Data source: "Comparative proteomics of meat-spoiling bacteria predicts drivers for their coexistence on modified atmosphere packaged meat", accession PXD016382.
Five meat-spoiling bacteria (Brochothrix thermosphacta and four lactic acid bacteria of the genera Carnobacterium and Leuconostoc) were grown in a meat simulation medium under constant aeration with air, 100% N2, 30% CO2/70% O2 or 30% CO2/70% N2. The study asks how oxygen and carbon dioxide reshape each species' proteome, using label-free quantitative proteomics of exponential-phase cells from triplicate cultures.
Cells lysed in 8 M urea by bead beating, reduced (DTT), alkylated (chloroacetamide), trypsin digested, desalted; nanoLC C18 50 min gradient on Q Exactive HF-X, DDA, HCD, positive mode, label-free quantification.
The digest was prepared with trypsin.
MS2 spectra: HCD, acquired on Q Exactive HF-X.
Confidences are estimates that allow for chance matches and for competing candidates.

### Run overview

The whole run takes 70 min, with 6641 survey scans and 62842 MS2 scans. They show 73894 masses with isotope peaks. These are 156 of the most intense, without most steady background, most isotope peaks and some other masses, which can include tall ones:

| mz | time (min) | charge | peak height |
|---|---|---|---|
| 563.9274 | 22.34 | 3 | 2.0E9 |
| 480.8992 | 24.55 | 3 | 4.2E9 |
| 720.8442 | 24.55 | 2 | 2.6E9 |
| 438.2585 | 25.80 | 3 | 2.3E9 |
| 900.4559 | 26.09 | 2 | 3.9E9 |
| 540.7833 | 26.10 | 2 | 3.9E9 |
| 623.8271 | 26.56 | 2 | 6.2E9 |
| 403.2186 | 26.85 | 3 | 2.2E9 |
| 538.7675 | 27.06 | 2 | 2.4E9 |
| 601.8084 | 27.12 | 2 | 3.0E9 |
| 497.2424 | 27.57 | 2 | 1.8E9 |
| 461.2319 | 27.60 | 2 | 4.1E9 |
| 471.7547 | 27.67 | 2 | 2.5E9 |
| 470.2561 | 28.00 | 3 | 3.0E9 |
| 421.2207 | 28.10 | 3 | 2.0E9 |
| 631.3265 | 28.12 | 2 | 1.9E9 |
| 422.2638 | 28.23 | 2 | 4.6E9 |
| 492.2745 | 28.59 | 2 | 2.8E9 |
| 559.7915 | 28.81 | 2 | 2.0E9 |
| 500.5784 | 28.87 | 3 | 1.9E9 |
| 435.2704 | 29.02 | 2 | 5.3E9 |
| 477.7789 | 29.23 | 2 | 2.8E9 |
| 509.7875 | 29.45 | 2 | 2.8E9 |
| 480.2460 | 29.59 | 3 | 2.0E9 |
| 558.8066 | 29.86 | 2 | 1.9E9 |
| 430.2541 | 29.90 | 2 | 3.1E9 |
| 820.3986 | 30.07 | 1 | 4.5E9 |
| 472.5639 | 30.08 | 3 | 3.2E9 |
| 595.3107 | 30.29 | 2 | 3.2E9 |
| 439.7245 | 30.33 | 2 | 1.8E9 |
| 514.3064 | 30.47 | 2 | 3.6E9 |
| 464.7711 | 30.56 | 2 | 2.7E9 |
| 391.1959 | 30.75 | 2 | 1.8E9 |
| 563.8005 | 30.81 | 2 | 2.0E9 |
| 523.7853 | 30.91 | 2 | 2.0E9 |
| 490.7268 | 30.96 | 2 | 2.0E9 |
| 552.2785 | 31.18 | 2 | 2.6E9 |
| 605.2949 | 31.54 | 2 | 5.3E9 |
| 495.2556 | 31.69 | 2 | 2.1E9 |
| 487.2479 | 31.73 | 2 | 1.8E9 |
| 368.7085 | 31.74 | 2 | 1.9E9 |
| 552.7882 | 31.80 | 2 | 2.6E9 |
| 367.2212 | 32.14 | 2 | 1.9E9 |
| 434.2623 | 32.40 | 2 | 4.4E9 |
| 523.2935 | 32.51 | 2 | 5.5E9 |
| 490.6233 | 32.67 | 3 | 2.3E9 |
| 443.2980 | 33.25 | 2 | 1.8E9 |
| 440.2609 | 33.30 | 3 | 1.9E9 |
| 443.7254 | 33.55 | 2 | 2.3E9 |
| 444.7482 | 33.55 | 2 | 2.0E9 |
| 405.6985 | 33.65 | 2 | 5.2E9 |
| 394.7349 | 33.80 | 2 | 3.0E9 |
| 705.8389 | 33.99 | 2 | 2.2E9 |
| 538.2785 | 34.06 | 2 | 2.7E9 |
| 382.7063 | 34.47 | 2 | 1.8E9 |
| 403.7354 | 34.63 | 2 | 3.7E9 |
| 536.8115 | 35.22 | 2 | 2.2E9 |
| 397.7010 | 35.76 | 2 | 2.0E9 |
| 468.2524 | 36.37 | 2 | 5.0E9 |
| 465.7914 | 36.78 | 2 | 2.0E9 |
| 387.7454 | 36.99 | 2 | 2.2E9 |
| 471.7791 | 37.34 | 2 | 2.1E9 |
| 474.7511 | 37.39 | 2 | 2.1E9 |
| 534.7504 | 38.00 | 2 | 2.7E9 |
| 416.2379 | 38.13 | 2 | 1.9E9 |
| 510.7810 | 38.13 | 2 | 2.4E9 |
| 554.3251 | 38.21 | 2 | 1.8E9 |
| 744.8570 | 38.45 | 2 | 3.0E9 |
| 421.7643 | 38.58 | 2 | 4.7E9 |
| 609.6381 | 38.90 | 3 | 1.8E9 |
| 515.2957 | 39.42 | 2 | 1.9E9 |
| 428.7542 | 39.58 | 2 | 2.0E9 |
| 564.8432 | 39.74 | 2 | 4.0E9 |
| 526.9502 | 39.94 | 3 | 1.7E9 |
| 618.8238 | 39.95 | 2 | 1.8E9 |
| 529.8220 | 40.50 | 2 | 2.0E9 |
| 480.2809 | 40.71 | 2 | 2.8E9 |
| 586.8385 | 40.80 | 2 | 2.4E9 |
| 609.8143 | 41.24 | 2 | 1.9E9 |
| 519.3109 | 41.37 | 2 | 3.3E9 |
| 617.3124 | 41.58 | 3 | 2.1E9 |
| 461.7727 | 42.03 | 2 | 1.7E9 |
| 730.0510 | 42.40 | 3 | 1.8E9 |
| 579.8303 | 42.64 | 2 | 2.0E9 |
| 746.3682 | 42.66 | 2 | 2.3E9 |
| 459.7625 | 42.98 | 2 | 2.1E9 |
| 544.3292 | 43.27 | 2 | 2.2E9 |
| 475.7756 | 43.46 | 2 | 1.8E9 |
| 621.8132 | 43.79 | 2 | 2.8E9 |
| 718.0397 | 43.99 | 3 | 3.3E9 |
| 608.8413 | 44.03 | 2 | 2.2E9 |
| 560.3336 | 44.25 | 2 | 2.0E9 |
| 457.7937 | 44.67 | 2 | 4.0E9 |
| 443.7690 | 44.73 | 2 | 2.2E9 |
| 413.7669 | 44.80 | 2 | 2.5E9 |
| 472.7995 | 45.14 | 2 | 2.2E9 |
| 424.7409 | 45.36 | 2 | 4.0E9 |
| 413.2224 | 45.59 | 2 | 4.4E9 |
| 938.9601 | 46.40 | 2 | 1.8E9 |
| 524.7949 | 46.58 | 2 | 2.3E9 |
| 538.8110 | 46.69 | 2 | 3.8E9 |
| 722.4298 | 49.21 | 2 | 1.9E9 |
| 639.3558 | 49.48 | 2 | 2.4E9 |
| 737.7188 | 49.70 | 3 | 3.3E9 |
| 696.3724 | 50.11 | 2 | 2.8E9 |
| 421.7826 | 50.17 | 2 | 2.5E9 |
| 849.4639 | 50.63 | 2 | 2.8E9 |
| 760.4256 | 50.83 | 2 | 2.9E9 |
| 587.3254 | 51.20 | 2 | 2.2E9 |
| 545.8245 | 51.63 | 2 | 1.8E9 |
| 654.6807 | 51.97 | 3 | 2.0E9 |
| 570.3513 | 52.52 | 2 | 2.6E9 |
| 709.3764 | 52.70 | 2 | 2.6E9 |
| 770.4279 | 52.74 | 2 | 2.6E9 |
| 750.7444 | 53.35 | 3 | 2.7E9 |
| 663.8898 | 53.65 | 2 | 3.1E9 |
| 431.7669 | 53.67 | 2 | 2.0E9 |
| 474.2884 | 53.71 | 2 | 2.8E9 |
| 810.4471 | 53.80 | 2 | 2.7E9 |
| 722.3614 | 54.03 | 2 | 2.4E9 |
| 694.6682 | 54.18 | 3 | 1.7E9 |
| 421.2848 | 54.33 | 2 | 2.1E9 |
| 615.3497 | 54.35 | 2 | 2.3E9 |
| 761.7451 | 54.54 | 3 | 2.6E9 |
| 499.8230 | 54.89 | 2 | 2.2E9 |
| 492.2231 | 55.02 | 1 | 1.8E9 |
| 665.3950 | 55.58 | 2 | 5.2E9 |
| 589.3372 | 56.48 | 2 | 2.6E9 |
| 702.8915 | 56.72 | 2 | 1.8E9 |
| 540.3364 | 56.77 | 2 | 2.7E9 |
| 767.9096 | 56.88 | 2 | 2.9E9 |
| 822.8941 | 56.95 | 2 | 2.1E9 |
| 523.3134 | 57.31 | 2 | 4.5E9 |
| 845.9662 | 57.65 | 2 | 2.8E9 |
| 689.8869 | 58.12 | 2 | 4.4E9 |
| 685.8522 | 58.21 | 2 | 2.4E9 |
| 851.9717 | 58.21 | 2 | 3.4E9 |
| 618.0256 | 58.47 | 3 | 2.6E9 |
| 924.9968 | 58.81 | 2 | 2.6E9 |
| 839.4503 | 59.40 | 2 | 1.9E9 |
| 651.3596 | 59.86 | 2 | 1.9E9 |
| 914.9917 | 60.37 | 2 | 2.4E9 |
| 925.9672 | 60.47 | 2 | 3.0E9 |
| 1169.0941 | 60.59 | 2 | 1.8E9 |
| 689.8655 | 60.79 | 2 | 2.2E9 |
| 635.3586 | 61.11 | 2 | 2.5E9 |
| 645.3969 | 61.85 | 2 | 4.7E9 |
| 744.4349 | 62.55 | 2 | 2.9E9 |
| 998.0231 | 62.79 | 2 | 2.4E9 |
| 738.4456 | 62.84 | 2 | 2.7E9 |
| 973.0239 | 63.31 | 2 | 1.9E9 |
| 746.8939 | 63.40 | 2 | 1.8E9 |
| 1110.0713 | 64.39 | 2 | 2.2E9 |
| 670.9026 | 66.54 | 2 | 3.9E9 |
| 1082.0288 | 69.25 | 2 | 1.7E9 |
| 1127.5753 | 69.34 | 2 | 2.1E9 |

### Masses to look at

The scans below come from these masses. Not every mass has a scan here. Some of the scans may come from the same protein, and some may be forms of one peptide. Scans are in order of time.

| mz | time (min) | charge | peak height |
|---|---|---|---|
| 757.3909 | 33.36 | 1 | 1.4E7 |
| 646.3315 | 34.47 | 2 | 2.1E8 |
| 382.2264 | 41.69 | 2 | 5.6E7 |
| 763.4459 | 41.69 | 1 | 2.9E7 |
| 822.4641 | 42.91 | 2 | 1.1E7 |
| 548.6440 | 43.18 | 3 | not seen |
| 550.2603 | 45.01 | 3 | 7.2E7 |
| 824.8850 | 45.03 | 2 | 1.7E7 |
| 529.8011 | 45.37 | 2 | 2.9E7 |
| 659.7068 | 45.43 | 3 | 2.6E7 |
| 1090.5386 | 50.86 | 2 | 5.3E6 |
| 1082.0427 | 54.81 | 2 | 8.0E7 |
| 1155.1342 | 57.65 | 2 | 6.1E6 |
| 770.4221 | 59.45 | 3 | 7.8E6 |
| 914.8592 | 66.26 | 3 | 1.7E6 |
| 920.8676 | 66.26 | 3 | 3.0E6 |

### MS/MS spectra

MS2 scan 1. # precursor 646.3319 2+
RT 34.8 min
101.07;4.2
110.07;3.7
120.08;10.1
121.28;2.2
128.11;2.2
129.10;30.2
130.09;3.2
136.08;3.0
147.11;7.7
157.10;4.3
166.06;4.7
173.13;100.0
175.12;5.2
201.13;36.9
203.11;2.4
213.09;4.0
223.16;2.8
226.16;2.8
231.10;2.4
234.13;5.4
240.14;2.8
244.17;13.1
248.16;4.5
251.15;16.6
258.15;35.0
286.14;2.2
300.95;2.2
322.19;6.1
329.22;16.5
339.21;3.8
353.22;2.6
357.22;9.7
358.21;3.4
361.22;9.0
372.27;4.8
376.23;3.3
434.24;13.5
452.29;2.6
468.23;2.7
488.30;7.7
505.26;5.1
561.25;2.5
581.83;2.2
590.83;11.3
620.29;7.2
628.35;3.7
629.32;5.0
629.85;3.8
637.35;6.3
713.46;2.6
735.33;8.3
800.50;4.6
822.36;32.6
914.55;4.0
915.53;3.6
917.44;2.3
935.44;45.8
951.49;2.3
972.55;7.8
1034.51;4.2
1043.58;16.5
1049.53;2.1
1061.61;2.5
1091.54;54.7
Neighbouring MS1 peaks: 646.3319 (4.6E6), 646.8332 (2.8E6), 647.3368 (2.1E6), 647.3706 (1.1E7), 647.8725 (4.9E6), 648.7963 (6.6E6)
Top hit: TVGVLSDDEQTK 99%
From: Acetaldehyde dehydrogenase (Acetylating) (RAK27_04075, A0AAW9K6A1)
Fragment matches:
101.07;4.2 <Imm-Q>
110.07;3.7 <?>
120.08;10.1 <?>
121.28;2.2 <?>
128.11;2.2 <?>
129.10;30.2 <y1-H2O>
130.09;3.2 <y1-NH3>
136.08;3.0 <?>
147.11;7.7 <y1>
157.10;4.3 <int VG>
166.06;4.7 <?>
173.13;100.0 <a2>
175.12;5.2 <?>
201.13;36.9 <b2>
203.11;2.4 <?>
213.09;4.0 <?>
223.16;2.8 <?>
226.16;2.8 <?>
231.10;2.4 <?>
234.13;5.4 <?>
240.14;2.8 <b3-H2O>
244.17;13.1 <?>
248.16;4.5 <y2>
251.15;16.6 <?>
258.15;35.0 <b3>
286.14;2.2 <?>
300.95;2.2 <?>
322.19;6.1 <?>
329.22;16.5 <a4>
339.21;3.8 <b4-H2O>
353.22;2.6 <?>
357.22;9.7 <b4>
358.21;3.4 <y3-H2O>
361.22;9.0 <?>
372.27;4.8 <?>
376.23;3.3 <y3>
434.24;13.5 <?>
452.29;2.6 <b5-H2O>
468.23;2.7 <y8++>
488.30;7.7 <?>
505.26;5.1 <y4>
561.25;2.5 <?>
581.83;2.2 <?>
590.83;11.3 <?>
620.29;7.2 <y5>
628.35;3.7 <?>
629.32;5.0 <?>
629.85;3.8 <?>
637.35;6.3 <?>
713.46;2.6 <?>
735.33;8.3 <y6>
800.50;4.6 <?>
822.36;32.6 <y7>
914.55;4.0 <?>
915.53;3.6 <?>
917.44;2.3 <y8-H2O>
935.44;45.8 <y8>
951.49;2.3 <?>
972.55;7.8 <?>
1034.51;4.2 <y9>
1043.58;16.5 <?>
1049.53;2.1 <?>
1061.61;2.5 <?>
1091.54;54.7 <y10>

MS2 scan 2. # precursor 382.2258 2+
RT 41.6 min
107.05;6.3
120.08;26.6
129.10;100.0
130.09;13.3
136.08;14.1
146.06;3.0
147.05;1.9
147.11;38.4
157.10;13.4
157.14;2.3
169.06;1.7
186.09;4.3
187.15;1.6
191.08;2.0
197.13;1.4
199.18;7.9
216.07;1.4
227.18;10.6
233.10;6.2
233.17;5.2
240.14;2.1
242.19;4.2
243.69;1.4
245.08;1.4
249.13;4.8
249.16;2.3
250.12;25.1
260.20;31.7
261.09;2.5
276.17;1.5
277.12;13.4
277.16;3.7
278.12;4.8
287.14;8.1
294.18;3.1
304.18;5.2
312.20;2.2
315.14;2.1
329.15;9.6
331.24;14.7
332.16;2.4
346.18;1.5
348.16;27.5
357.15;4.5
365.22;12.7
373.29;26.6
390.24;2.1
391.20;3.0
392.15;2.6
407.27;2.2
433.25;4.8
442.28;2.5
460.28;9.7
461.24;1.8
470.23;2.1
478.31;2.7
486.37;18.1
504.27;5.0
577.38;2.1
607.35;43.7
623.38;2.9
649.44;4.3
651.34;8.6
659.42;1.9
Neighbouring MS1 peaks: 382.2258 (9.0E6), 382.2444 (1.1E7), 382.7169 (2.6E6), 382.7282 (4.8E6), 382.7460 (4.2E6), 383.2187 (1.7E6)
Top hit: GVFEAIK 85%
From: Acetaldehyde dehydrogenase (Acetylating) (RAK27_04075, A0AAW9K6A1)
Fragment matches:
107.05;6.3 <?>
120.08;26.6 <Imm-F>
129.10;100.0 <a2>
130.09;13.3 <y1-NH3>
136.08;14.1 <?>
146.06;3.0 <?>
147.05;1.9 <?>
147.11;38.4 <y1>
157.10;13.4 <b2>
157.14;2.3 <?>
169.06;1.7 <?>
186.09;4.3 <?>
187.15;1.6 <?>
191.08;2.0 <?>
197.13;1.4 <?>
199.18;7.9 <?>
216.07;1.4 <?>
227.18;10.6 <?>
233.10;6.2 <?>
233.17;5.2 <?>
240.14;2.1 <?>
242.19;4.2 <y2-H2O>
243.69;1.4 <?>
245.08;1.4 <?>
249.13;4.8 <int FE-CO>
249.16;2.3 <?>
250.12;25.1 <?>
260.20;31.7 <y2>
261.09;2.5 <?>
276.17;1.5 <a3>
277.12;13.4 <int FE>
277.16;3.7 <?>
278.12;4.8 <?>
287.14;8.1 <?>
294.18;3.1 <?>
304.18;5.2 <y5++>
312.20;2.2 <?>
315.14;2.1 <?>
329.15;9.6 <?>
331.24;14.7 <y3>
332.16;2.4 <?>
346.18;1.5 <?>
348.16;27.5 <int FEA>
357.15;4.5 <?>
365.22;12.7 <?>
373.29;26.6 <?>
390.24;2.1 <?>
391.20;3.0 <?>
392.15;2.6 <?>
407.27;2.2 <?>
433.25;4.8 <?>
442.28;2.5 <y4-H2O>
460.28;9.7 <y4>
461.24;1.8 <int FEAI>
470.23;2.1 <?>
478.31;2.7 <?>
486.37;18.1 <?>
504.27;5.0 <?>
577.38;2.1 <?>
607.35;43.7 <y5>
623.38;2.9 <?>
649.44;4.3 <?>
651.34;8.6 <?>
659.42;1.9 <?>

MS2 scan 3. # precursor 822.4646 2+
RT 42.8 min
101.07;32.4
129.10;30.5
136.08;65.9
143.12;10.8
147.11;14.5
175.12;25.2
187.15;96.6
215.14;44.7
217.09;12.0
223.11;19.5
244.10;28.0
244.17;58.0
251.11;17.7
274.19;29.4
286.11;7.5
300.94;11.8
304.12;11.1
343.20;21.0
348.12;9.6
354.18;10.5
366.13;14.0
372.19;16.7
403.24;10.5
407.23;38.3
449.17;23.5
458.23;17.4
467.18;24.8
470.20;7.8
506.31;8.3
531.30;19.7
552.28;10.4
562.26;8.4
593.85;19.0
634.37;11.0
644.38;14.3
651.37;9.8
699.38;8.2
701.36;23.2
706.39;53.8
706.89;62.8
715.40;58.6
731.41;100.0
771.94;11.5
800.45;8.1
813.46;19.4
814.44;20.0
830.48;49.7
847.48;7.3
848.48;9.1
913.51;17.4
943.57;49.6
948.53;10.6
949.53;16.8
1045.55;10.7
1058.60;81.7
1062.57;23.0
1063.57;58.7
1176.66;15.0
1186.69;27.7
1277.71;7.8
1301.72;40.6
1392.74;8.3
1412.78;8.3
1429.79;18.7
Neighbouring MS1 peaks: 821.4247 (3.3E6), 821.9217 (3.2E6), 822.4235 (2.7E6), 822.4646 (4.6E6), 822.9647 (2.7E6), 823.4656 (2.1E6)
Top hit: TIQDKDLVSIQEVR 99%
From: Acetaldehyde dehydrogenase (Acetylating) (RAK27_04075, A0AAW9K6A1)
Fragment matches:
101.07;32.4 <Imm-Q>
129.10;30.5 <?>
136.08;65.9 <?>
143.12;10.8 <?>
147.11;14.5 <?>
175.12;25.2 <y1>
187.15;96.6 <a2>
215.14;44.7 <b2>
217.09;12.0 <?>
223.11;19.5 <?>
244.10;28.0 <int QD>
244.17;58.0 <?>
251.11;17.7 <?>
274.19;29.4 <y2>
286.11;7.5 <?>
300.94;11.8 <?>
304.12;11.1 <?>
343.20;21.0 <b3>
348.12;9.6 <?>
354.18;10.5 <?>
366.13;14.0 <?>
372.19;16.7 <int QDK>
403.24;10.5 <y3>
407.23;38.3 <y7-NH3++>
449.17;23.5 <?>
458.23;17.4 <b4>
467.18;24.8 <?>
470.20;7.8 <?>
506.31;8.3 <?>
531.30;19.7 <y4>
552.28;10.4 <?>
562.26;8.4 <?>
593.85;19.0 <y10++>
634.37;11.0 <?>
644.38;14.3 <y5>
651.37;9.8 <y11++>
699.38;8.2 <?>
701.36;23.2 <b6>
706.39;53.8 <y12-H2O++>
706.89;62.8 <y12-NH3++>
715.40;58.6 <y12++>
731.41;100.0 <y6>
771.94;11.5 <y13++>
800.45;8.1 <?>
813.46;19.4 <prec-H2O++>
814.44;20.0 <b7>
830.48;49.7 <y7>
847.48;7.3 <?>
848.48;9.1 <?>
913.51;17.4 <b8>
943.57;49.6 <y8>
948.53;10.6 <?>
949.53;16.8 <?>
1045.55;10.7 <?>
1058.60;81.7 <y9>
1062.57;23.0 <?>
1063.57;58.7 <?>
1176.66;15.0 <?>
1186.69;27.7 <y10>
1277.71;7.8 <?>
1301.72;40.6 <y11>
1392.74;8.3 <?>
1412.78;8.3 <?>
1429.79;18.7 <y12>
Apparently also in the isolation window: YSDTINTNVQVYPK, charge 2, m/z 821.42; its peaks: y1 at 147.11 | y2 at 244.17 | b2 at 251.11 | b3 at 366.13 | b4 at 467.18 | y4 at 506.31 | y5 at 634.37 | y7 at 847.48 | y8 at 948.53 | y9 at 1062.57

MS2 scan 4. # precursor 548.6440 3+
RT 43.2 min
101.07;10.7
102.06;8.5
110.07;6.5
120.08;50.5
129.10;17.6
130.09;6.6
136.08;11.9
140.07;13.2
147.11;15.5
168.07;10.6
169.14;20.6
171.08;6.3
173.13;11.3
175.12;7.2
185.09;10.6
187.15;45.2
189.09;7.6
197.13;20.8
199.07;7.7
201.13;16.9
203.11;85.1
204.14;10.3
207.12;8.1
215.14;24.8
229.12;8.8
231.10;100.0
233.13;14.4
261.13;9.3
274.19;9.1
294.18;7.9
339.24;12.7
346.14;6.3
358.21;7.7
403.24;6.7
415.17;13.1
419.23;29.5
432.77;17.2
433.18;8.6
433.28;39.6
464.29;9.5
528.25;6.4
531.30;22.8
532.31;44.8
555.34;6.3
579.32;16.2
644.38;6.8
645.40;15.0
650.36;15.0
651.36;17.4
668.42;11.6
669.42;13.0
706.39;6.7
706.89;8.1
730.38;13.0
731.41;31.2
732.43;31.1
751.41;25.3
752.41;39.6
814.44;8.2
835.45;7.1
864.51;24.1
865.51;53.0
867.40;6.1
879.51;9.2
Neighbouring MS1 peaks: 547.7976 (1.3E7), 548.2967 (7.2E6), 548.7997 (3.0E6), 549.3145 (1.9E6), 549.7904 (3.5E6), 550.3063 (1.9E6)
Same neutral mass as scan 3, in a different charge state and at about the same time. The peaks in common include that scan's b7, y1, y2, y3, y4, y5, y6 and y11++.
Top hit: TIQDKDLVSIQEVR 99%
From: Acetaldehyde dehydrogenase (Acetylating) (RAK27_04075, A0AAW9K6A1)
Fragment matches:
101.07;10.7 <Imm-Q>
102.06;8.5 <Imm-E>
110.07;6.5 <?>
120.08;50.5 <?>
129.10;17.6 <?>
130.09;6.6 <?>
136.08;11.9 <?>
140.07;13.2 <?>
147.11;15.5 <?>
168.07;10.6 <?>
169.14;20.6 <?>
171.08;6.3 <?>
173.13;11.3 <?>
175.12;7.2 <y1>
185.09;10.6 <?>
187.15;45.2 <a2>
189.09;7.6 <?>
197.13;20.8 <b2-H2O>
199.07;7.7 <?>
201.13;16.9 <?>
203.11;85.1 <?>
204.14;10.3 <?>
207.12;8.1 <?>
215.14;24.8 <b2>
229.12;8.8 <?>
231.10;100.0 <?>
233.13;14.4 <?>
261.13;9.3 <?>
274.19;9.1 <y2>
294.18;7.9 <?>
339.24;12.7 <?>
346.14;6.3 <?>
358.21;7.7 <?>
403.24;6.7 <y3>
415.17;13.1 <?>
419.23;29.5 <?>
432.77;17.2 <?>
433.18;8.6 <?>
433.28;39.6 <?>
464.29;9.5 <?>
528.25;6.4 <?>
531.30;22.8 <y4>
532.31;44.8 <?>
555.34;6.3 <?>
579.32;16.2 <?>
644.38;6.8 <y5>
645.40;15.0 <?>
650.36;15.0 <?>
651.36;17.4 <y11++>
668.42;11.6 <?>
669.42;13.0 <?>
706.39;6.7 <y12-H2O++>
706.89;8.1 <y12-NH3++>
730.38;13.0 <?>
731.41;31.2 <y6>
732.43;31.1 <?>
751.41;25.3 <?>
752.41;39.6 <?>
814.44;8.2 <b7>
835.45;7.1 <?>
864.51;24.1 <?>
865.51;53.0 <?>
867.40;6.1 <?>
879.51;9.2 <?>

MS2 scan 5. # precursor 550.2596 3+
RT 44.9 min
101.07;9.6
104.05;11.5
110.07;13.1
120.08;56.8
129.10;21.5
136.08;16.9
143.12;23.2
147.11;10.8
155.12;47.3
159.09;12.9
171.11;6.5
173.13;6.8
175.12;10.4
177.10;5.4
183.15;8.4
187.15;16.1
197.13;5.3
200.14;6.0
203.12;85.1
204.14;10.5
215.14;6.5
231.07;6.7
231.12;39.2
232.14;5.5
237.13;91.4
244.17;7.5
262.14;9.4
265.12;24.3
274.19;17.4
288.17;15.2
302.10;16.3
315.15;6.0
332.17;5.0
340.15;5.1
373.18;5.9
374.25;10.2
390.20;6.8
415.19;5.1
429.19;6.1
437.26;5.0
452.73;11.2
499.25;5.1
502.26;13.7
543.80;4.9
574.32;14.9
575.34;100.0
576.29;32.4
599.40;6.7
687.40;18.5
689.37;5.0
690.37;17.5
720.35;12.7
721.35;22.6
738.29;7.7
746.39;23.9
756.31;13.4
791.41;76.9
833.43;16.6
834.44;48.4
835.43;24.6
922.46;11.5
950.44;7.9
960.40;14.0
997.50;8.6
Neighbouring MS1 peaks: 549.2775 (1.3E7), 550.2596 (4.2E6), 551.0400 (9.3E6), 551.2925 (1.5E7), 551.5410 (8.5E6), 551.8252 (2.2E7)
Top hit: MAHEETGFGIWQDK 99%
From: Acetaldehyde dehydrogenase (Acetylating) (RAK27_04075, A0AAW9K6A1)
Fragment matches:
101.07;9.6 <Imm-Q>
104.05;11.5 <Imm-M>
110.07;13.1 <Imm-H>
120.08;56.8 <Imm-F>
129.10;21.5 <y1-H2O>
136.08;16.9 <?>
143.12;23.2 <?>
147.11;10.8 <y1>
155.12;47.3 <?>
159.09;12.9 <Imm-W>
171.11;6.5 <?>
173.13;6.8 <?>
175.12;10.4 <?>
177.10;5.4 <?>
183.15;8.4 <?>
187.15;16.1 <?>
197.13;5.3 <?>
200.14;6.0 <?>
203.12;85.1 <?>
204.14;10.5 <?>
215.14;6.5 <?>
231.07;6.7 <?>
231.12;39.2 <?>
232.14;5.5 <?>
237.13;91.4 <?>
244.17;7.5 <?>
262.14;9.4 <y2>
265.12;24.3 <?>
274.19;17.4 <?>
288.17;15.2 <?>
302.10;16.3 <?>
315.15;6.0 <?>
332.17;5.0 <?>
340.15;5.1 <b3>
373.18;5.9 <y3-NH3>
374.25;10.2 <?>
390.20;6.8 <y3>
415.19;5.1 <?>
429.19;6.1 <?>
437.26;5.0 <?>
452.73;11.2 <?>
499.25;5.1 <?>
502.26;13.7 <?>
543.80;4.9 <?>
574.32;14.9 <?>
575.34;100.0 <?>
576.29;32.4 <y4>
599.40;6.7 <?>
687.40;18.5 <?>
689.37;5.0 <y5>
690.37;17.5 <?>
720.35;12.7 <?>
721.35;22.6 <?>
738.29;7.7 <?>
746.39;23.9 <y6>
756.31;13.4 <b7>
791.41;76.9 <?>
833.43;16.6 <?>
834.44;48.4 <?>
835.43;24.6 <?>
922.46;11.5 <?>
950.44;7.9 <?>
960.40;14.0 <b9>
997.50;8.6 <?>

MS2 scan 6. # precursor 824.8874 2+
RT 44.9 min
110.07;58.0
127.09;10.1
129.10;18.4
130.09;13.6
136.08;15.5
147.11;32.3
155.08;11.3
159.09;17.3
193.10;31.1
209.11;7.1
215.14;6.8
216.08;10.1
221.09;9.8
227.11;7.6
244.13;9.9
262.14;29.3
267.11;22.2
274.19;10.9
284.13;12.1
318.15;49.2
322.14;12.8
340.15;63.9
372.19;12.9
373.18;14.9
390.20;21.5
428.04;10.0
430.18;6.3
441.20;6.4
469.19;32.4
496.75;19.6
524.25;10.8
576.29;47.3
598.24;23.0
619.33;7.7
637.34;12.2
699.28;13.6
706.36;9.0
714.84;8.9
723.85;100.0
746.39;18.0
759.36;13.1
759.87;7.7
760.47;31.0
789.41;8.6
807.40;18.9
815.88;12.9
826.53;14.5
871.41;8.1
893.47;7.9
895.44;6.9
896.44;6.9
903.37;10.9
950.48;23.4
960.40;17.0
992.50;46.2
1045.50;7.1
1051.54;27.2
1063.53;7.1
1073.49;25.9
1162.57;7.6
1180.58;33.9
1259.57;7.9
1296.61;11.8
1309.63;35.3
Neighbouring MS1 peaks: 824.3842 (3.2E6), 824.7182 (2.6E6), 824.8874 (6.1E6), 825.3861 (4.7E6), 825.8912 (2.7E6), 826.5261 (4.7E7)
The same neutral mass as scan 5, in a different charge state and at about the same time. Recurring here: that scan's b3, b9, y1, y2, y3, y4 and y6.
Top hit: MAHEETGFGIWQDK 99%
From: Acetaldehyde dehydrogenase (Acetylating) (RAK27_04075, A0AAW9K6A1)
Fragment matches:
110.07;58.0 <Imm-H>
127.09;10.1 <?>
129.10;18.4 <y1-H2O>
130.09;13.6 <y1-NH3>
136.08;15.5 <?>
147.11;32.3 <y1>
155.08;11.3 <?>
159.09;17.3 <Imm-W>
193.10;31.1 <?>
209.11;7.1 <int AH>
215.14;6.8 <?>
216.08;10.1 <?>
221.09;9.8 <?>
227.11;7.6 <?>
244.13;9.9 <y2-H2O>
262.14;29.3 <y2>
267.11;22.2 <int HE>
274.19;10.9 <?>
284.13;12.1 <?>
318.15;49.2 <?>
322.14;12.8 <b3-H2O>
340.15;63.9 <b3>
372.19;12.9 <y3-H2O>
373.18;14.9 <y3-NH3>
390.20;21.5 <y3>
428.04;10.0 <?>
430.18;6.3 <int WQD>
441.20;6.4 <a4>
469.19;32.4 <b4>
496.75;19.6 <?>
524.25;10.8 <?>
576.29;47.3 <y4>
598.24;23.0 <b5>
619.33;7.7 <?>
637.34;12.2 <?>
699.28;13.6 <b6>
706.36;9.0 <?>
714.84;8.9 <y12-H2O++>
723.85;100.0 <y12++>
746.39;18.0 <y6>
759.36;13.1 <?>
759.87;7.7 <?>
760.47;31.0 <?>
789.41;8.6 <?>
807.40;18.9 <?>
815.88;12.9 <prec-H2O++>
826.53;14.5 <?>
871.41;8.1 <?>
893.47;7.9 <y7>
895.44;6.9 <?>
896.44;6.9 <?>
903.37;10.9 <b8>
950.48;23.4 <y8>
960.40;17.0 <b9>
992.50;46.2 <?>
1045.50;7.1 <?>
1051.54;27.2 <y9>
1063.53;7.1 <?>
1073.49;25.9 <b10>
1162.57;7.6 <y10-H2O>
1180.58;33.9 <y10>
1259.57;7.9 <b11>
1296.61;11.8 <?>
1309.63;35.3 <y11>

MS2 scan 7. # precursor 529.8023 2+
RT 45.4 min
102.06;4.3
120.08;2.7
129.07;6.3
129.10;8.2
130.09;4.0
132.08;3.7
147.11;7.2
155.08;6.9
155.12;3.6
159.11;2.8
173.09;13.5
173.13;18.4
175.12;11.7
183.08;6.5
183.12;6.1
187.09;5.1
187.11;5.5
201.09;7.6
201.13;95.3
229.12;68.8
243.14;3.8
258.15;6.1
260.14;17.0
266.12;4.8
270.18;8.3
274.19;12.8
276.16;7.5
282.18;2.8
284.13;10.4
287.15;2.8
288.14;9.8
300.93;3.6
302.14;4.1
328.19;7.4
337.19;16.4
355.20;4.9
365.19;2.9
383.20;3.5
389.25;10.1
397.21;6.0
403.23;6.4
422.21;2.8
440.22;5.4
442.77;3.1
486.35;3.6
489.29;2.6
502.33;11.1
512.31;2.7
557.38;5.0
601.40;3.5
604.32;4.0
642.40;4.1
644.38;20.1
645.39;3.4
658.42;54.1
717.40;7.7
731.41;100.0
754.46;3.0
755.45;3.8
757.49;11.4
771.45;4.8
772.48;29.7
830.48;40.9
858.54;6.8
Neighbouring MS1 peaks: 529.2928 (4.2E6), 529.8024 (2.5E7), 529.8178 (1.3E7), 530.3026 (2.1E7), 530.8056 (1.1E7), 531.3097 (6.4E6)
Compared with scan 4, the neutral mass is about 585.32 Da lighter. The peaks in common include scan 4's y1, y2, y3, y5 and y6. Shifted by that mass: scan 4's b7 to 229.12 (b2 here).
Top hit: DLVSIQEVR 85%
From: Acetaldehyde dehydrogenase (Acetylating) (RAK27_04075, A0AAW9K6A1)
Fragment matches:
102.06;4.3 <Imm-E>
120.08;2.7 <?>
129.07;6.3 <?>
129.10;8.2 <?>
130.09;4.0 <?>
132.08;3.7 <?>
147.11;7.2 <?>
155.08;6.9 <?>
155.12;3.6 <?>
159.11;2.8 <int VS-CO>
173.09;13.5 <?>
173.13;18.4 <?>
175.12;11.7 <y1>
183.08;6.5 <?>
183.12;6.1 <?>
187.09;5.1 <?>
187.11;5.5 <int VS>
201.09;7.6 <?>
201.13;95.3 <a2>
229.12;68.8 <b2>
243.14;3.8 <?>
258.15;6.1 <?>
260.14;17.0 <?>
266.12;4.8 <?>
270.18;8.3 <?>
274.19;12.8 <y2>
276.16;7.5 <?>
282.18;2.8 <?>
284.13;10.4 <?>
287.15;2.8 <?>
288.14;9.8 <?>
300.93;3.6 <?>
302.14;4.1 <?>
328.19;7.4 <b3>
337.19;16.4 <?>
355.20;4.9 <?>
365.19;2.9 <?>
383.20;3.5 <?>
389.25;10.1 <?>
397.21;6.0 <b4-H2O>
403.23;6.4 <y3>
422.21;2.8 <?>
440.22;5.4 <?>
442.77;3.1 <?>
486.35;3.6 <?>
489.29;2.6 <?>
502.33;11.1 <?>
512.31;2.7 <?>
557.38;5.0 <?>
601.40;3.5 <?>
604.32;4.0 <?>
642.40;4.1 <?>
644.38;20.1 <y5>
645.39;3.4 <?>
658.42;54.1 <?>
717.40;7.7 <?>
731.41;100.0 <y6>
754.46;3.0 <?>
755.45;3.8 <?>
757.49;11.4 <?>
771.45;4.8 <?>
772.48;29.7 <?>
830.48;40.9 <y7>
858.54;6.8 <?>

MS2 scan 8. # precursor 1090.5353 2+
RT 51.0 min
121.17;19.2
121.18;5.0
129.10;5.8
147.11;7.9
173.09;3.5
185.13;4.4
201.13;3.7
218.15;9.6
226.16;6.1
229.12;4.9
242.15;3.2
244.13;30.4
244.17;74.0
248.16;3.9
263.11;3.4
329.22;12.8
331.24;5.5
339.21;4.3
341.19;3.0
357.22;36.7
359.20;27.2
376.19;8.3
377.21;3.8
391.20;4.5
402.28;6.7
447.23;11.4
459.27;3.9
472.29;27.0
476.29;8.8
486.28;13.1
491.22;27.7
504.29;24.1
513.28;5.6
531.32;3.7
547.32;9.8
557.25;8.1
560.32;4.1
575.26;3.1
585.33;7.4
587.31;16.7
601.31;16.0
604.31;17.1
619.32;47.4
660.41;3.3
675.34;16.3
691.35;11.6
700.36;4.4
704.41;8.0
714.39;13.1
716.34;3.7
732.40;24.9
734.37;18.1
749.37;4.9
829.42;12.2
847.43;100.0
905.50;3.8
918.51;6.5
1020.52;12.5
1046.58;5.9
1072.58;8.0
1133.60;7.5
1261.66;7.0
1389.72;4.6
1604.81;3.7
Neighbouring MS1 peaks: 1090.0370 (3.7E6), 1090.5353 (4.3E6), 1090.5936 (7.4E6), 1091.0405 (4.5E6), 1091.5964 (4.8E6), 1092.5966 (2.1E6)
Top hit: ELANM(ox)SQQQIDTIC(cam)EAIAK with an M+1 precursor 90%
From: Acetaldehyde dehydrogenase (Acetylating) (RAK27_04075, A0AAW9K6A1)
Fragment matches:
121.17;19.2 <?>
121.18;5.0 <?>
129.10;5.8 <y1-H2O>
147.11;7.9 <y1>
173.09;3.5 <?>
185.13;4.4 <?>
201.13;3.7 <y2-NH3>
218.15;9.6 <y2>
226.16;6.1 <?>
229.12;4.9 <?>
242.15;3.2 <?>
244.13;30.4 <?>
244.17;74.0 <?>
248.16;3.9 <?>
263.11;3.4 <?>
329.22;12.8 <?>
331.24;5.5 <y3>
339.21;4.3 <?>
341.19;3.0 <?>
357.22;36.7 <?>
359.20;27.2 <?>
376.19;8.3 <?>
377.21;3.8 <?>
391.20;4.5 <?>
402.28;6.7 <y4>
447.23;11.4 <?>
459.27;3.9 <?>
472.29;27.0 <?>
476.29;8.8 <?>
486.28;13.1 <?>
491.22;27.7 <?>
504.29;24.1 <?>
513.28;5.6 <?>
531.32;3.7 <y5>
547.32;9.8 <?>
557.25;8.1 <b5-H2O>
560.32;4.1 <?>
575.26;3.1 <b5>
585.33;7.4 <?>
587.31;16.7 <?>
601.31;16.0 <?>
604.31;17.1 <?>
619.32;47.4 <?>
660.41;3.3 <?>
675.34;16.3 <?>
691.35;11.6 <y6>
700.36;4.4 <?>
704.41;8.0 <?>
714.39;13.1 <?>
716.34;3.7 <?>
732.40;24.9 <?>
734.37;18.1 <?>
749.37;4.9 <?>
829.42;12.2 <?>
847.43;100.0 <?>
905.50;3.8 <?>
918.51;6.5 <?>
1020.52;12.5 <y9>
1046.58;5.9 <?>
1072.58;8.0 <?>
1133.60;7.5 <y10>
1261.66;7.0 <y11>
1389.72;4.6 <y12>
1604.81;3.7 <y14>

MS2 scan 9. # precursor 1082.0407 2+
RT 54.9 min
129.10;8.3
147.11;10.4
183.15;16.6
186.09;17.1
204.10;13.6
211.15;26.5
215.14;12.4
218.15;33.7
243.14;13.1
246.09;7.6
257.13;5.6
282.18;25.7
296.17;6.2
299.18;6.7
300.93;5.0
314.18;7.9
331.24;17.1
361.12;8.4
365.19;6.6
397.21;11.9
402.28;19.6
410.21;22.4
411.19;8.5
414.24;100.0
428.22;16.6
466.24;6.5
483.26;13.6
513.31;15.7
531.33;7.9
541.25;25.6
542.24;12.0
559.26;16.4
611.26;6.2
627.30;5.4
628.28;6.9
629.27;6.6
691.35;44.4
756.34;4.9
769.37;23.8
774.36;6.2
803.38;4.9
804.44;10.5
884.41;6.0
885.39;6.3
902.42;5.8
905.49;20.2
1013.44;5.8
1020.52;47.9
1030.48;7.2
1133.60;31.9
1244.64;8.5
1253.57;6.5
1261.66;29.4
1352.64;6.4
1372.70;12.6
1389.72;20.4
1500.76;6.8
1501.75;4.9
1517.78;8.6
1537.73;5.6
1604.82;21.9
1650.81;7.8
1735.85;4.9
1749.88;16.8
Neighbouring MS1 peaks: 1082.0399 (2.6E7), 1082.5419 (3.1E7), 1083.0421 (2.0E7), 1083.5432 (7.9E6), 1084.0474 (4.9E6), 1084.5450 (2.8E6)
Top hit: ELANMSQQQIDTIC(cam)EAIAK 99%
From: Acetaldehyde dehydrogenase (Acetylating) (RAK27_04075, A0AAW9K6A1)
Fragment matches:
129.10;8.3 <y1-H2O>
147.11;10.4 <y1>
183.15;16.6 <?>
186.09;17.1 <int AN>
204.10;13.6 <?>
211.15;26.5 <?>
215.14;12.4 <a2>
218.15;33.7 <y2>
243.14;13.1 <b2>
246.09;7.6 <int NM>
257.13;5.6 <int QQ>
282.18;25.7 <?>
296.17;6.2 <b3-H2O>
299.18;6.7 <int LAN>
300.93;5.0 <?>
314.18;7.9 <b3>
331.24;17.1 <y3>
361.12;8.4 <int C(cam)EA>
365.19;6.6 <?>
397.21;11.9 <?>
402.28;19.6 <y4>
410.21;22.4 <b4-H2O>
411.19;8.5 <b4-NH3>
414.24;100.0 <?>
428.22;16.6 <b4>
466.24;6.5 <?>
483.26;13.6 <?>
513.31;15.7 <y5-H2O>
531.33;7.9 <?>
541.25;25.6 <b5-H2O>
542.24;12.0 <?>
559.26;16.4 <b5>
611.26;6.2 <?>
627.30;5.4 <?>
628.28;6.9 <b6-H2O>
629.27;6.6 <b6-NH3>
691.35;44.4 <y6>
756.34;4.9 <b7-H2O>
769.37;23.8 <?>
774.36;6.2 <b7>
803.38;4.9 <?>
804.44;10.5 <y7>
884.41;6.0 <b8-H2O>
885.39;6.3 <b8-NH3>
902.42;5.8 <b8>
905.49;20.2 <y8>
1013.44;5.8 <b9-NH3>
1020.52;47.9 <y9>
1030.48;7.2 <b9>
1133.60;31.9 <y10>
1244.64;8.5 <y11-NH3>
1253.57;6.5 <?>
1261.66;29.4 <y11>
1352.64;6.4 <?>
1372.70;12.6 <y12-NH3>
1389.72;20.4 <y12>
1500.76;6.8 <y13-NH3>
1501.75;4.9 <?>
1517.78;8.6 <y13>
1537.73;5.6 <?>
1604.82;21.9 <y14>
1650.81;7.8 <?>
1735.85;4.9 <y15>
1749.88;16.8 <?>

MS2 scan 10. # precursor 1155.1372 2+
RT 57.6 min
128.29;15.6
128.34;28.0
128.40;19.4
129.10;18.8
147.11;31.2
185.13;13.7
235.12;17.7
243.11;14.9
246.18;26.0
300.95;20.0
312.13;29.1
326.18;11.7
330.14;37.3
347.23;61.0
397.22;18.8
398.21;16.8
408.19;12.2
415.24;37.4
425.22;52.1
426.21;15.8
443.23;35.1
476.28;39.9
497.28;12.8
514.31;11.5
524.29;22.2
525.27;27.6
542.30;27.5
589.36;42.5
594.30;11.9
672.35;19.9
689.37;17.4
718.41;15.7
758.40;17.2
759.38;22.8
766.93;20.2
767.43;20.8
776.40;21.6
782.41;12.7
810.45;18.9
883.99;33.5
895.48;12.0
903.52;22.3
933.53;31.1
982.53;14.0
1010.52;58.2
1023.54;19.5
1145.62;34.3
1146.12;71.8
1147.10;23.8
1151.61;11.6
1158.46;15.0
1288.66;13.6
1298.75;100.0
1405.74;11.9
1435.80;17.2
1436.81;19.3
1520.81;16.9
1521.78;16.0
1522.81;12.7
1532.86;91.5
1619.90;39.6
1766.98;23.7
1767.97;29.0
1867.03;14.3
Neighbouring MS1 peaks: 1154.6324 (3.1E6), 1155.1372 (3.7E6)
Top hit: AGNSIVFSPHPNALNSILETVK with an M+1 precursor 99%
From: Acetaldehyde dehydrogenase (Acetylating) (RAK27_04075, A0AAW9K6A1)
Fragment matches:
128.29;15.6 <?>
128.34;28.0 <?>
128.40;19.4 <?>
129.10;18.8 <y1-H2O>
147.11;31.2 <y1>
185.13;13.7 <int AL>
235.12;17.7 <int PH>
243.11;14.9 <b3>
246.18;26.0 <y2>
300.95;20.0 <?>
312.13;29.1 <b4-H2O>
326.18;11.7 <?>
330.14;37.3 <b4>
347.23;61.0 <y3>
397.22;18.8 <?>
398.21;16.8 <?>
408.19;12.2 <?>
415.24;37.4 <a5>
425.22;52.1 <b5-H2O>
426.21;15.8 <?>
443.23;35.1 <b5>
476.28;39.9 <y4>
497.28;12.8 <?>
514.31;11.5 <?>
524.29;22.2 <b6-H2O>
525.27;27.6 <b6-NH3>
542.30;27.5 <b6>
589.36;42.5 <y5>
594.30;11.9 <?>
672.35;19.9 <b7-NH3>
689.37;17.4 <b7>
718.41;15.7 <y13++>
758.40;17.2 <?>
759.38;22.8 <b8-NH3>
766.93;20.2 <y14++>
767.43;20.8 <y14++ M+1>
776.40;21.6 <b8>
782.41;12.7 <?>
810.45;18.9 <y15++>
883.99;33.5 <y16++>
895.48;12.0 <?>
903.52;22.3 <y8>
933.53;31.1 <y17++>
982.53;14.0 <a10>
1010.52;58.2 <b10>
1023.54;19.5 <b20-NH3++>
1145.62;34.3 <prec-H2O++>
1146.12;71.8 <prec-NH3++>
1147.10;23.8 <?>
1151.61;11.6 <?>
1158.46;15.0 <?>
1288.66;13.6 <?>
1298.75;100.0 <y12>
1405.74;11.9 <b14>
1435.80;17.2 <y13>
1436.81;19.3 <y13 M+1>
1520.81;16.9 <?>
1521.78;16.0 <?>
1522.81;12.7 <?>
1532.86;91.5 <y14>
1619.90;39.6 <y15>
1766.98;23.7 <y16>
1767.97;29.0 <y16 M+1>
1867.03;14.3 <?>

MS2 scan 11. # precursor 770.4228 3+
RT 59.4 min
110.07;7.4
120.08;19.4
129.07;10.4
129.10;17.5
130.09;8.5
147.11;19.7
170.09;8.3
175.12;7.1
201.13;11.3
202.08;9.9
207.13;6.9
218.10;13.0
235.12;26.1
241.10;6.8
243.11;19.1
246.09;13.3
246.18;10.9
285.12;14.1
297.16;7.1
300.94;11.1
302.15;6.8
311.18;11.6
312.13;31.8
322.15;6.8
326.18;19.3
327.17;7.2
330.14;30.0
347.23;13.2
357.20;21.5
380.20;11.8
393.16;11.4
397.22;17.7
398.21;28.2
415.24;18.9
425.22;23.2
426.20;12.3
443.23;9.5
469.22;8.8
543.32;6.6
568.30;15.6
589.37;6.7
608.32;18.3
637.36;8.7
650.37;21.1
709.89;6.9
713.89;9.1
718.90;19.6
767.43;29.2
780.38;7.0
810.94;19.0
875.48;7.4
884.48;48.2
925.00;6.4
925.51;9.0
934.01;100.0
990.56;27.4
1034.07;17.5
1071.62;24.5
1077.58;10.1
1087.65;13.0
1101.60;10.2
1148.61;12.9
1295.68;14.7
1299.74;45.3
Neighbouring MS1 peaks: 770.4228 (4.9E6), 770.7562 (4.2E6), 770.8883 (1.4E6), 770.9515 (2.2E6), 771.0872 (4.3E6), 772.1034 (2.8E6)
Top hit: AGNSIVFSPHPN(deam)ALNSILETVK 95%
From: Acetaldehyde dehydrogenase (Acetylating) (RAK27_04075, A0AAW9K6A1)
Fragment matches:
110.07;7.4 <Imm-H>
120.08;19.4 <Imm-F>
129.07;10.4 <b2>
129.10;17.5 <y1-H2O>
130.09;8.5 <y1-NH3>
147.11;19.7 <y1>
170.09;8.3 <?>
175.12;7.1 <?>
201.13;11.3 <int SI>
202.08;9.9 <int NS>
207.13;6.9 <?>
218.10;13.0 <?>
235.12;26.1 <int PH>
241.10;6.8 <?>
243.11;19.1 <b3>
246.09;13.3 <?>
246.18;10.9 <y2>
285.12;14.1 <?>
297.16;7.1 <?>
300.94;11.1 <?>
302.15;6.8 <a4>
311.18;11.6 <?>
312.13;31.8 <b4-H2O>
322.15;6.8 <int SPH>
326.18;19.3 <?>
327.17;7.2 <?>
330.14;30.0 <b4>
347.23;13.2 <y3>
357.20;21.5 <?>
380.20;11.8 <?>
393.16;11.4 <?>
397.22;17.7 <?>
398.21;28.2 <?>
415.24;18.9 <a5>
425.22;23.2 <b5-H2O>
426.20;12.3 <b5-NH3>
443.23;9.5 <b5>
469.22;8.8 <int FSPH>
543.32;6.6 <?>
568.30;15.6 <?>
589.37;6.7 <y5>
608.32;18.3 <?>
637.36;8.7 <?>
650.37;21.1 <y12++>
709.89;6.9 <y13-H2O++>
713.89;9.1 <?>
718.90;19.6 <y13++>
767.43;29.2 <y14++>
780.38;7.0 <?>
810.94;19.0 <y15++>
875.48;7.4 <y16-H2O++>
884.48;48.2 <y16++>
925.00;6.4 <y17-H2O++>
925.51;9.0 <y17-H2O++ M+1>
934.01;100.0 <y17++>
990.56;27.4 <y18++>
1034.07;17.5 <y19++>
1071.62;24.5 <?>
1077.58;10.1 <?>
1087.65;13.0 <y10>
1101.60;10.2 <?>
1148.61;12.9 <?>
1295.68;14.7 <?>
1299.74;45.3 <y12>

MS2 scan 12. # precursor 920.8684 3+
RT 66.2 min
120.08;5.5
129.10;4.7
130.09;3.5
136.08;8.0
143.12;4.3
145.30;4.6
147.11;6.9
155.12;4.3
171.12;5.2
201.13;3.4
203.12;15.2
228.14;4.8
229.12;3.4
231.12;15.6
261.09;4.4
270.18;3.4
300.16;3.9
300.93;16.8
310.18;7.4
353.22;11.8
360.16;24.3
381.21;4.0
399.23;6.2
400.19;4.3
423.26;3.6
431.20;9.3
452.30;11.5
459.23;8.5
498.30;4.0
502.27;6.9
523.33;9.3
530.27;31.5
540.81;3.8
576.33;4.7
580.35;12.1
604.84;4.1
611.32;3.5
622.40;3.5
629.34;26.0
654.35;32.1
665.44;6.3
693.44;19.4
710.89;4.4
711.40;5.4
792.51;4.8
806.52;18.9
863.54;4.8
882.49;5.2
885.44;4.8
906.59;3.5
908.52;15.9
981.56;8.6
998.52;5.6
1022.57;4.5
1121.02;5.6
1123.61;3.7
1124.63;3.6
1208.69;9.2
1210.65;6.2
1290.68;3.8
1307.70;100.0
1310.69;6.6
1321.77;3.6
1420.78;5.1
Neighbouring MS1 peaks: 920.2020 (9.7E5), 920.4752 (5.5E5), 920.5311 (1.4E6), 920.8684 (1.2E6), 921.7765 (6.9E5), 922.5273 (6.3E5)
Top hit: VMEVAVP(ox)VGVVAGLIPSTNPTSTVIYK with an M+3 precursor 60% or VMEVAVPVGVVAGLIP(ox)STNPTSTVIYK with an M+3 precursor 30%
These differ only in where the modification sits.
From: Acetaldehyde dehydrogenase (Acetylating) (RAK27_04075, A0AAW9K6A1)
Fragment matches (best match):
120.08;5.5 <?>
129.10;4.7 <y1-H2O>
130.09;3.5 <y1-NH3>
136.08;8.0 <Imm-Y>
143.12;4.3 <int VA-CO>
145.30;4.6 <?>
147.11;6.9 <y1>
155.12;4.3 <?>
171.12;5.2 <int VA>
201.13;3.4 <int TV>
203.12;15.2 <a2>
228.14;4.8 <int VAG>
229.12;3.4 <int EV>
231.12;15.6 <b2>
261.09;4.4 <int ME>
270.18;3.4 <int VAV>
300.16;3.9 <int EVA>
300.93;16.8 <?>
310.18;7.4 <y2>
353.22;11.8 <?>
360.16;24.3 <b3>
381.21;4.0 <?>
399.23;6.2 <int EVAV>
400.19;4.3 <int PSTN>
423.26;3.6 <y3>
431.20;9.3 <?>
452.30;11.5 <?>
459.23;8.5 <b4>
498.30;4.0 <?>
502.27;6.9 <a5>
523.33;9.3 <?>
530.27;31.5 <b5>
540.81;3.8 <?>
576.33;4.7 <?>
580.35;12.1 <?>
604.84;4.1 <?>
611.32;3.5 <b6-H2O>
622.40;3.5 <?>
629.34;26.0 <b6>
654.35;32.1 <y12++>
665.44;6.3 <?>
693.44;19.4 <?>
710.89;4.4 <y13++>
711.40;5.4 <y13++ M+1>
792.51;4.8 <?>
806.52;18.9 <?>
863.54;4.8 <?>
882.49;5.2 <?>
885.44;4.8 <?>
906.59;3.5 <?>
908.52;15.9 <y8>
981.56;8.6 <?>
998.52;5.6 <?>
1022.57;4.5 <y9>
1121.02;5.6 <?>
1123.61;3.7 <y10>
1124.63;3.6 <?>
1208.69;9.2 <?>
1210.65;6.2 <y11>
1290.68;3.8 <y12-NH3>
1307.70;100.0 <y12>
1310.69;6.6 <?>
1321.77;3.6 <?>
1420.78;5.1 <y13>

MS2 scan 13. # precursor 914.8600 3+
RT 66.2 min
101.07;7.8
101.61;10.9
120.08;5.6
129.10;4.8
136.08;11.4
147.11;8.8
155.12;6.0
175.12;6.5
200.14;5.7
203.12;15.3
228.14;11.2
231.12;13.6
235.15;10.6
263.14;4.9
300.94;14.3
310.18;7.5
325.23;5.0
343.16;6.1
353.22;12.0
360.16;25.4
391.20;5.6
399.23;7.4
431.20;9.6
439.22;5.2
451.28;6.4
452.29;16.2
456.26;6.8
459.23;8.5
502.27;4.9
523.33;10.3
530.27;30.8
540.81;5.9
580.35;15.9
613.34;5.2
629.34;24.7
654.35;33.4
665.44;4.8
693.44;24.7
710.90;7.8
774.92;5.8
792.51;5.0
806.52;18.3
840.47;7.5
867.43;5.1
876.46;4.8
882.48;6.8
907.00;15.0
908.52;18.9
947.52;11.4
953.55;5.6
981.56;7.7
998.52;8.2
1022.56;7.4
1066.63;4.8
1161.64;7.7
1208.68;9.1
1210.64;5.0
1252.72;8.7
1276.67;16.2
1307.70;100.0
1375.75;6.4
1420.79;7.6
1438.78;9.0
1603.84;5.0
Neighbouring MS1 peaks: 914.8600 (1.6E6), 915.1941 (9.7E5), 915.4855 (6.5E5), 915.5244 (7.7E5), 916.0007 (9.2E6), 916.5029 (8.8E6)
Top hit: VMEVAVPVGVVAGLIPSTNPTSTVIYK with an M+1 precursor 99%
From: Acetaldehyde dehydrogenase (Acetylating) (RAK27_04075, A0AAW9K6A1)
Fragment matches:
101.07;7.8 <?>
101.61;10.9 <?>
120.08;5.6 <?>
129.10;4.8 <y1-H2O>
136.08;11.4 <Imm-Y>
147.11;8.8 <y1>
155.12;6.0 <?>
175.12;6.5 <?>
200.14;5.7 <?>
203.12;15.3 <a2>
228.14;11.2 <int VAG>
231.12;13.6 <b2>
235.15;10.6 <?>
263.14;4.9 <?>
300.94;14.3 <?>
310.18;7.5 <y2>
325.23;5.0 <?>
343.16;6.1 <?>
353.22;12.0 <int VPVG>
360.16;25.4 <b3>
391.20;5.6 <?>
399.23;7.4 <int EVAV>
431.20;9.6 <?>
439.22;5.2 <?>
451.28;6.4 <?>
452.29;16.2 <int PVGVV>
456.26;6.8 <?>
459.23;8.5 <b4>
502.27;4.9 <a5>
523.33;10.3 <int PVGVVA>
530.27;30.8 <b5>
540.81;5.9 <?>
580.35;15.9 <?>
613.34;5.2 <?>
629.34;24.7 <b6>
654.35;33.4 <y12++>
665.44;4.8 <?>
693.44;24.7 <?>
710.90;7.8 <y13++>
774.92;5.8 <?>
792.51;5.0 <?>
806.52;18.3 <?>
840.47;7.5 <?>
867.43;5.1 <?>
876.46;4.8 <?>
882.48;6.8 <b9>
907.00;15.0 <?>
908.52;18.9 <y8>
947.52;11.4 <?>
953.55;5.6 <?>
981.56;7.7 <b10>
998.52;8.2 <?>
1022.56;7.4 <y9>
1066.63;4.8 <?>
1161.64;7.7 <?>
1208.68;9.1 <b13>
1210.64;5.0 <y11>
1252.72;8.7 <?>
1276.67;16.2 <?>
1307.70;100.0 <y12>
1375.75;6.4 <?>
1420.79;7.6 <y13>
1438.78;9.0 <?>
1603.84;5.0 <?>

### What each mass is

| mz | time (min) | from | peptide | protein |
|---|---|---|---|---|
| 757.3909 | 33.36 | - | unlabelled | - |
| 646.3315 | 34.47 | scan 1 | TVGVLSDDEQTK | Acetaldehyde dehydrogenase (Acetylating) (A0AAW9K6A1) |
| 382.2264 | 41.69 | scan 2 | GVFEAIK | Acetaldehyde dehydrogenase (Acetylating) (A0AAW9K6A1) |
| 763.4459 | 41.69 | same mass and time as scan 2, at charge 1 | GVFEAIK | Acetaldehyde dehydrogenase (Acetylating) (A0AAW9K6A1) |
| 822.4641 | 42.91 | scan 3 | TIQDKDLVSIQEVR | Acetaldehyde dehydrogenase (Acetylating) (A0AAW9K6A1) |
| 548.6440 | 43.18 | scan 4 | TIQDKDLVSIQEVR | Acetaldehyde dehydrogenase (Acetylating) (A0AAW9K6A1) |
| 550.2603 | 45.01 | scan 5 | MAHEETGFGIWQDK | Acetaldehyde dehydrogenase (Acetylating) (A0AAW9K6A1) |
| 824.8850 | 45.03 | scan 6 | MAHEETGFGIWQDK | Acetaldehyde dehydrogenase (Acetylating) (A0AAW9K6A1) |
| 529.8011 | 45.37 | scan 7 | DLVSIQEVR | Acetaldehyde dehydrogenase (Acetylating) (A0AAW9K6A1) |
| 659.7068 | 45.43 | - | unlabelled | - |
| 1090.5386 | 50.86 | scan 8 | ELANM(ox)SQQQIDTIC(cam)EAIAK with an M+1 precursor | Acetaldehyde dehydrogenase (Acetylating) (A0AAW9K6A1) |
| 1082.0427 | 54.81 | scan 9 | ELANMSQQQIDTIC(cam)EAIAK | Acetaldehyde dehydrogenase (Acetylating) (A0AAW9K6A1) |
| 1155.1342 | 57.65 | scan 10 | AGNSIVFSPHPNALNSILETVK with an M+1 precursor | Acetaldehyde dehydrogenase (Acetylating) (A0AAW9K6A1) |
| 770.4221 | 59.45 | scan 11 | AGNSIVFSPHPN(deam)ALNSILETVK | Acetaldehyde dehydrogenase (Acetylating) (A0AAW9K6A1) |
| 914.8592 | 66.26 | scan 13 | VMEVAVPVGVVAGLIPSTNPTSTVIYK with an M+1 precursor | Acetaldehyde dehydrogenase (Acetylating) (A0AAW9K6A1) |
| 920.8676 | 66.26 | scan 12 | VMEVAVP(ox)VGVVAGLIPSTNPTSTVIYK with an M+3 precursor (site uncertain) | Acetaldehyde dehydrogenase (Acetylating) (A0AAW9K6A1) |

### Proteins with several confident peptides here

- Scans 1, 2, 3, 4, 5, 6, 7, 8, 9, 10, 11, 12 and 13: 8 peptides of Acetaldehyde dehydrogenase (Acetylating) (RAK27_04075, A0AAW9K6A1). These scans cover residues 2-15, 27-45, 57-70, 80-86, 90-128 and 135-156 of its 488 residues.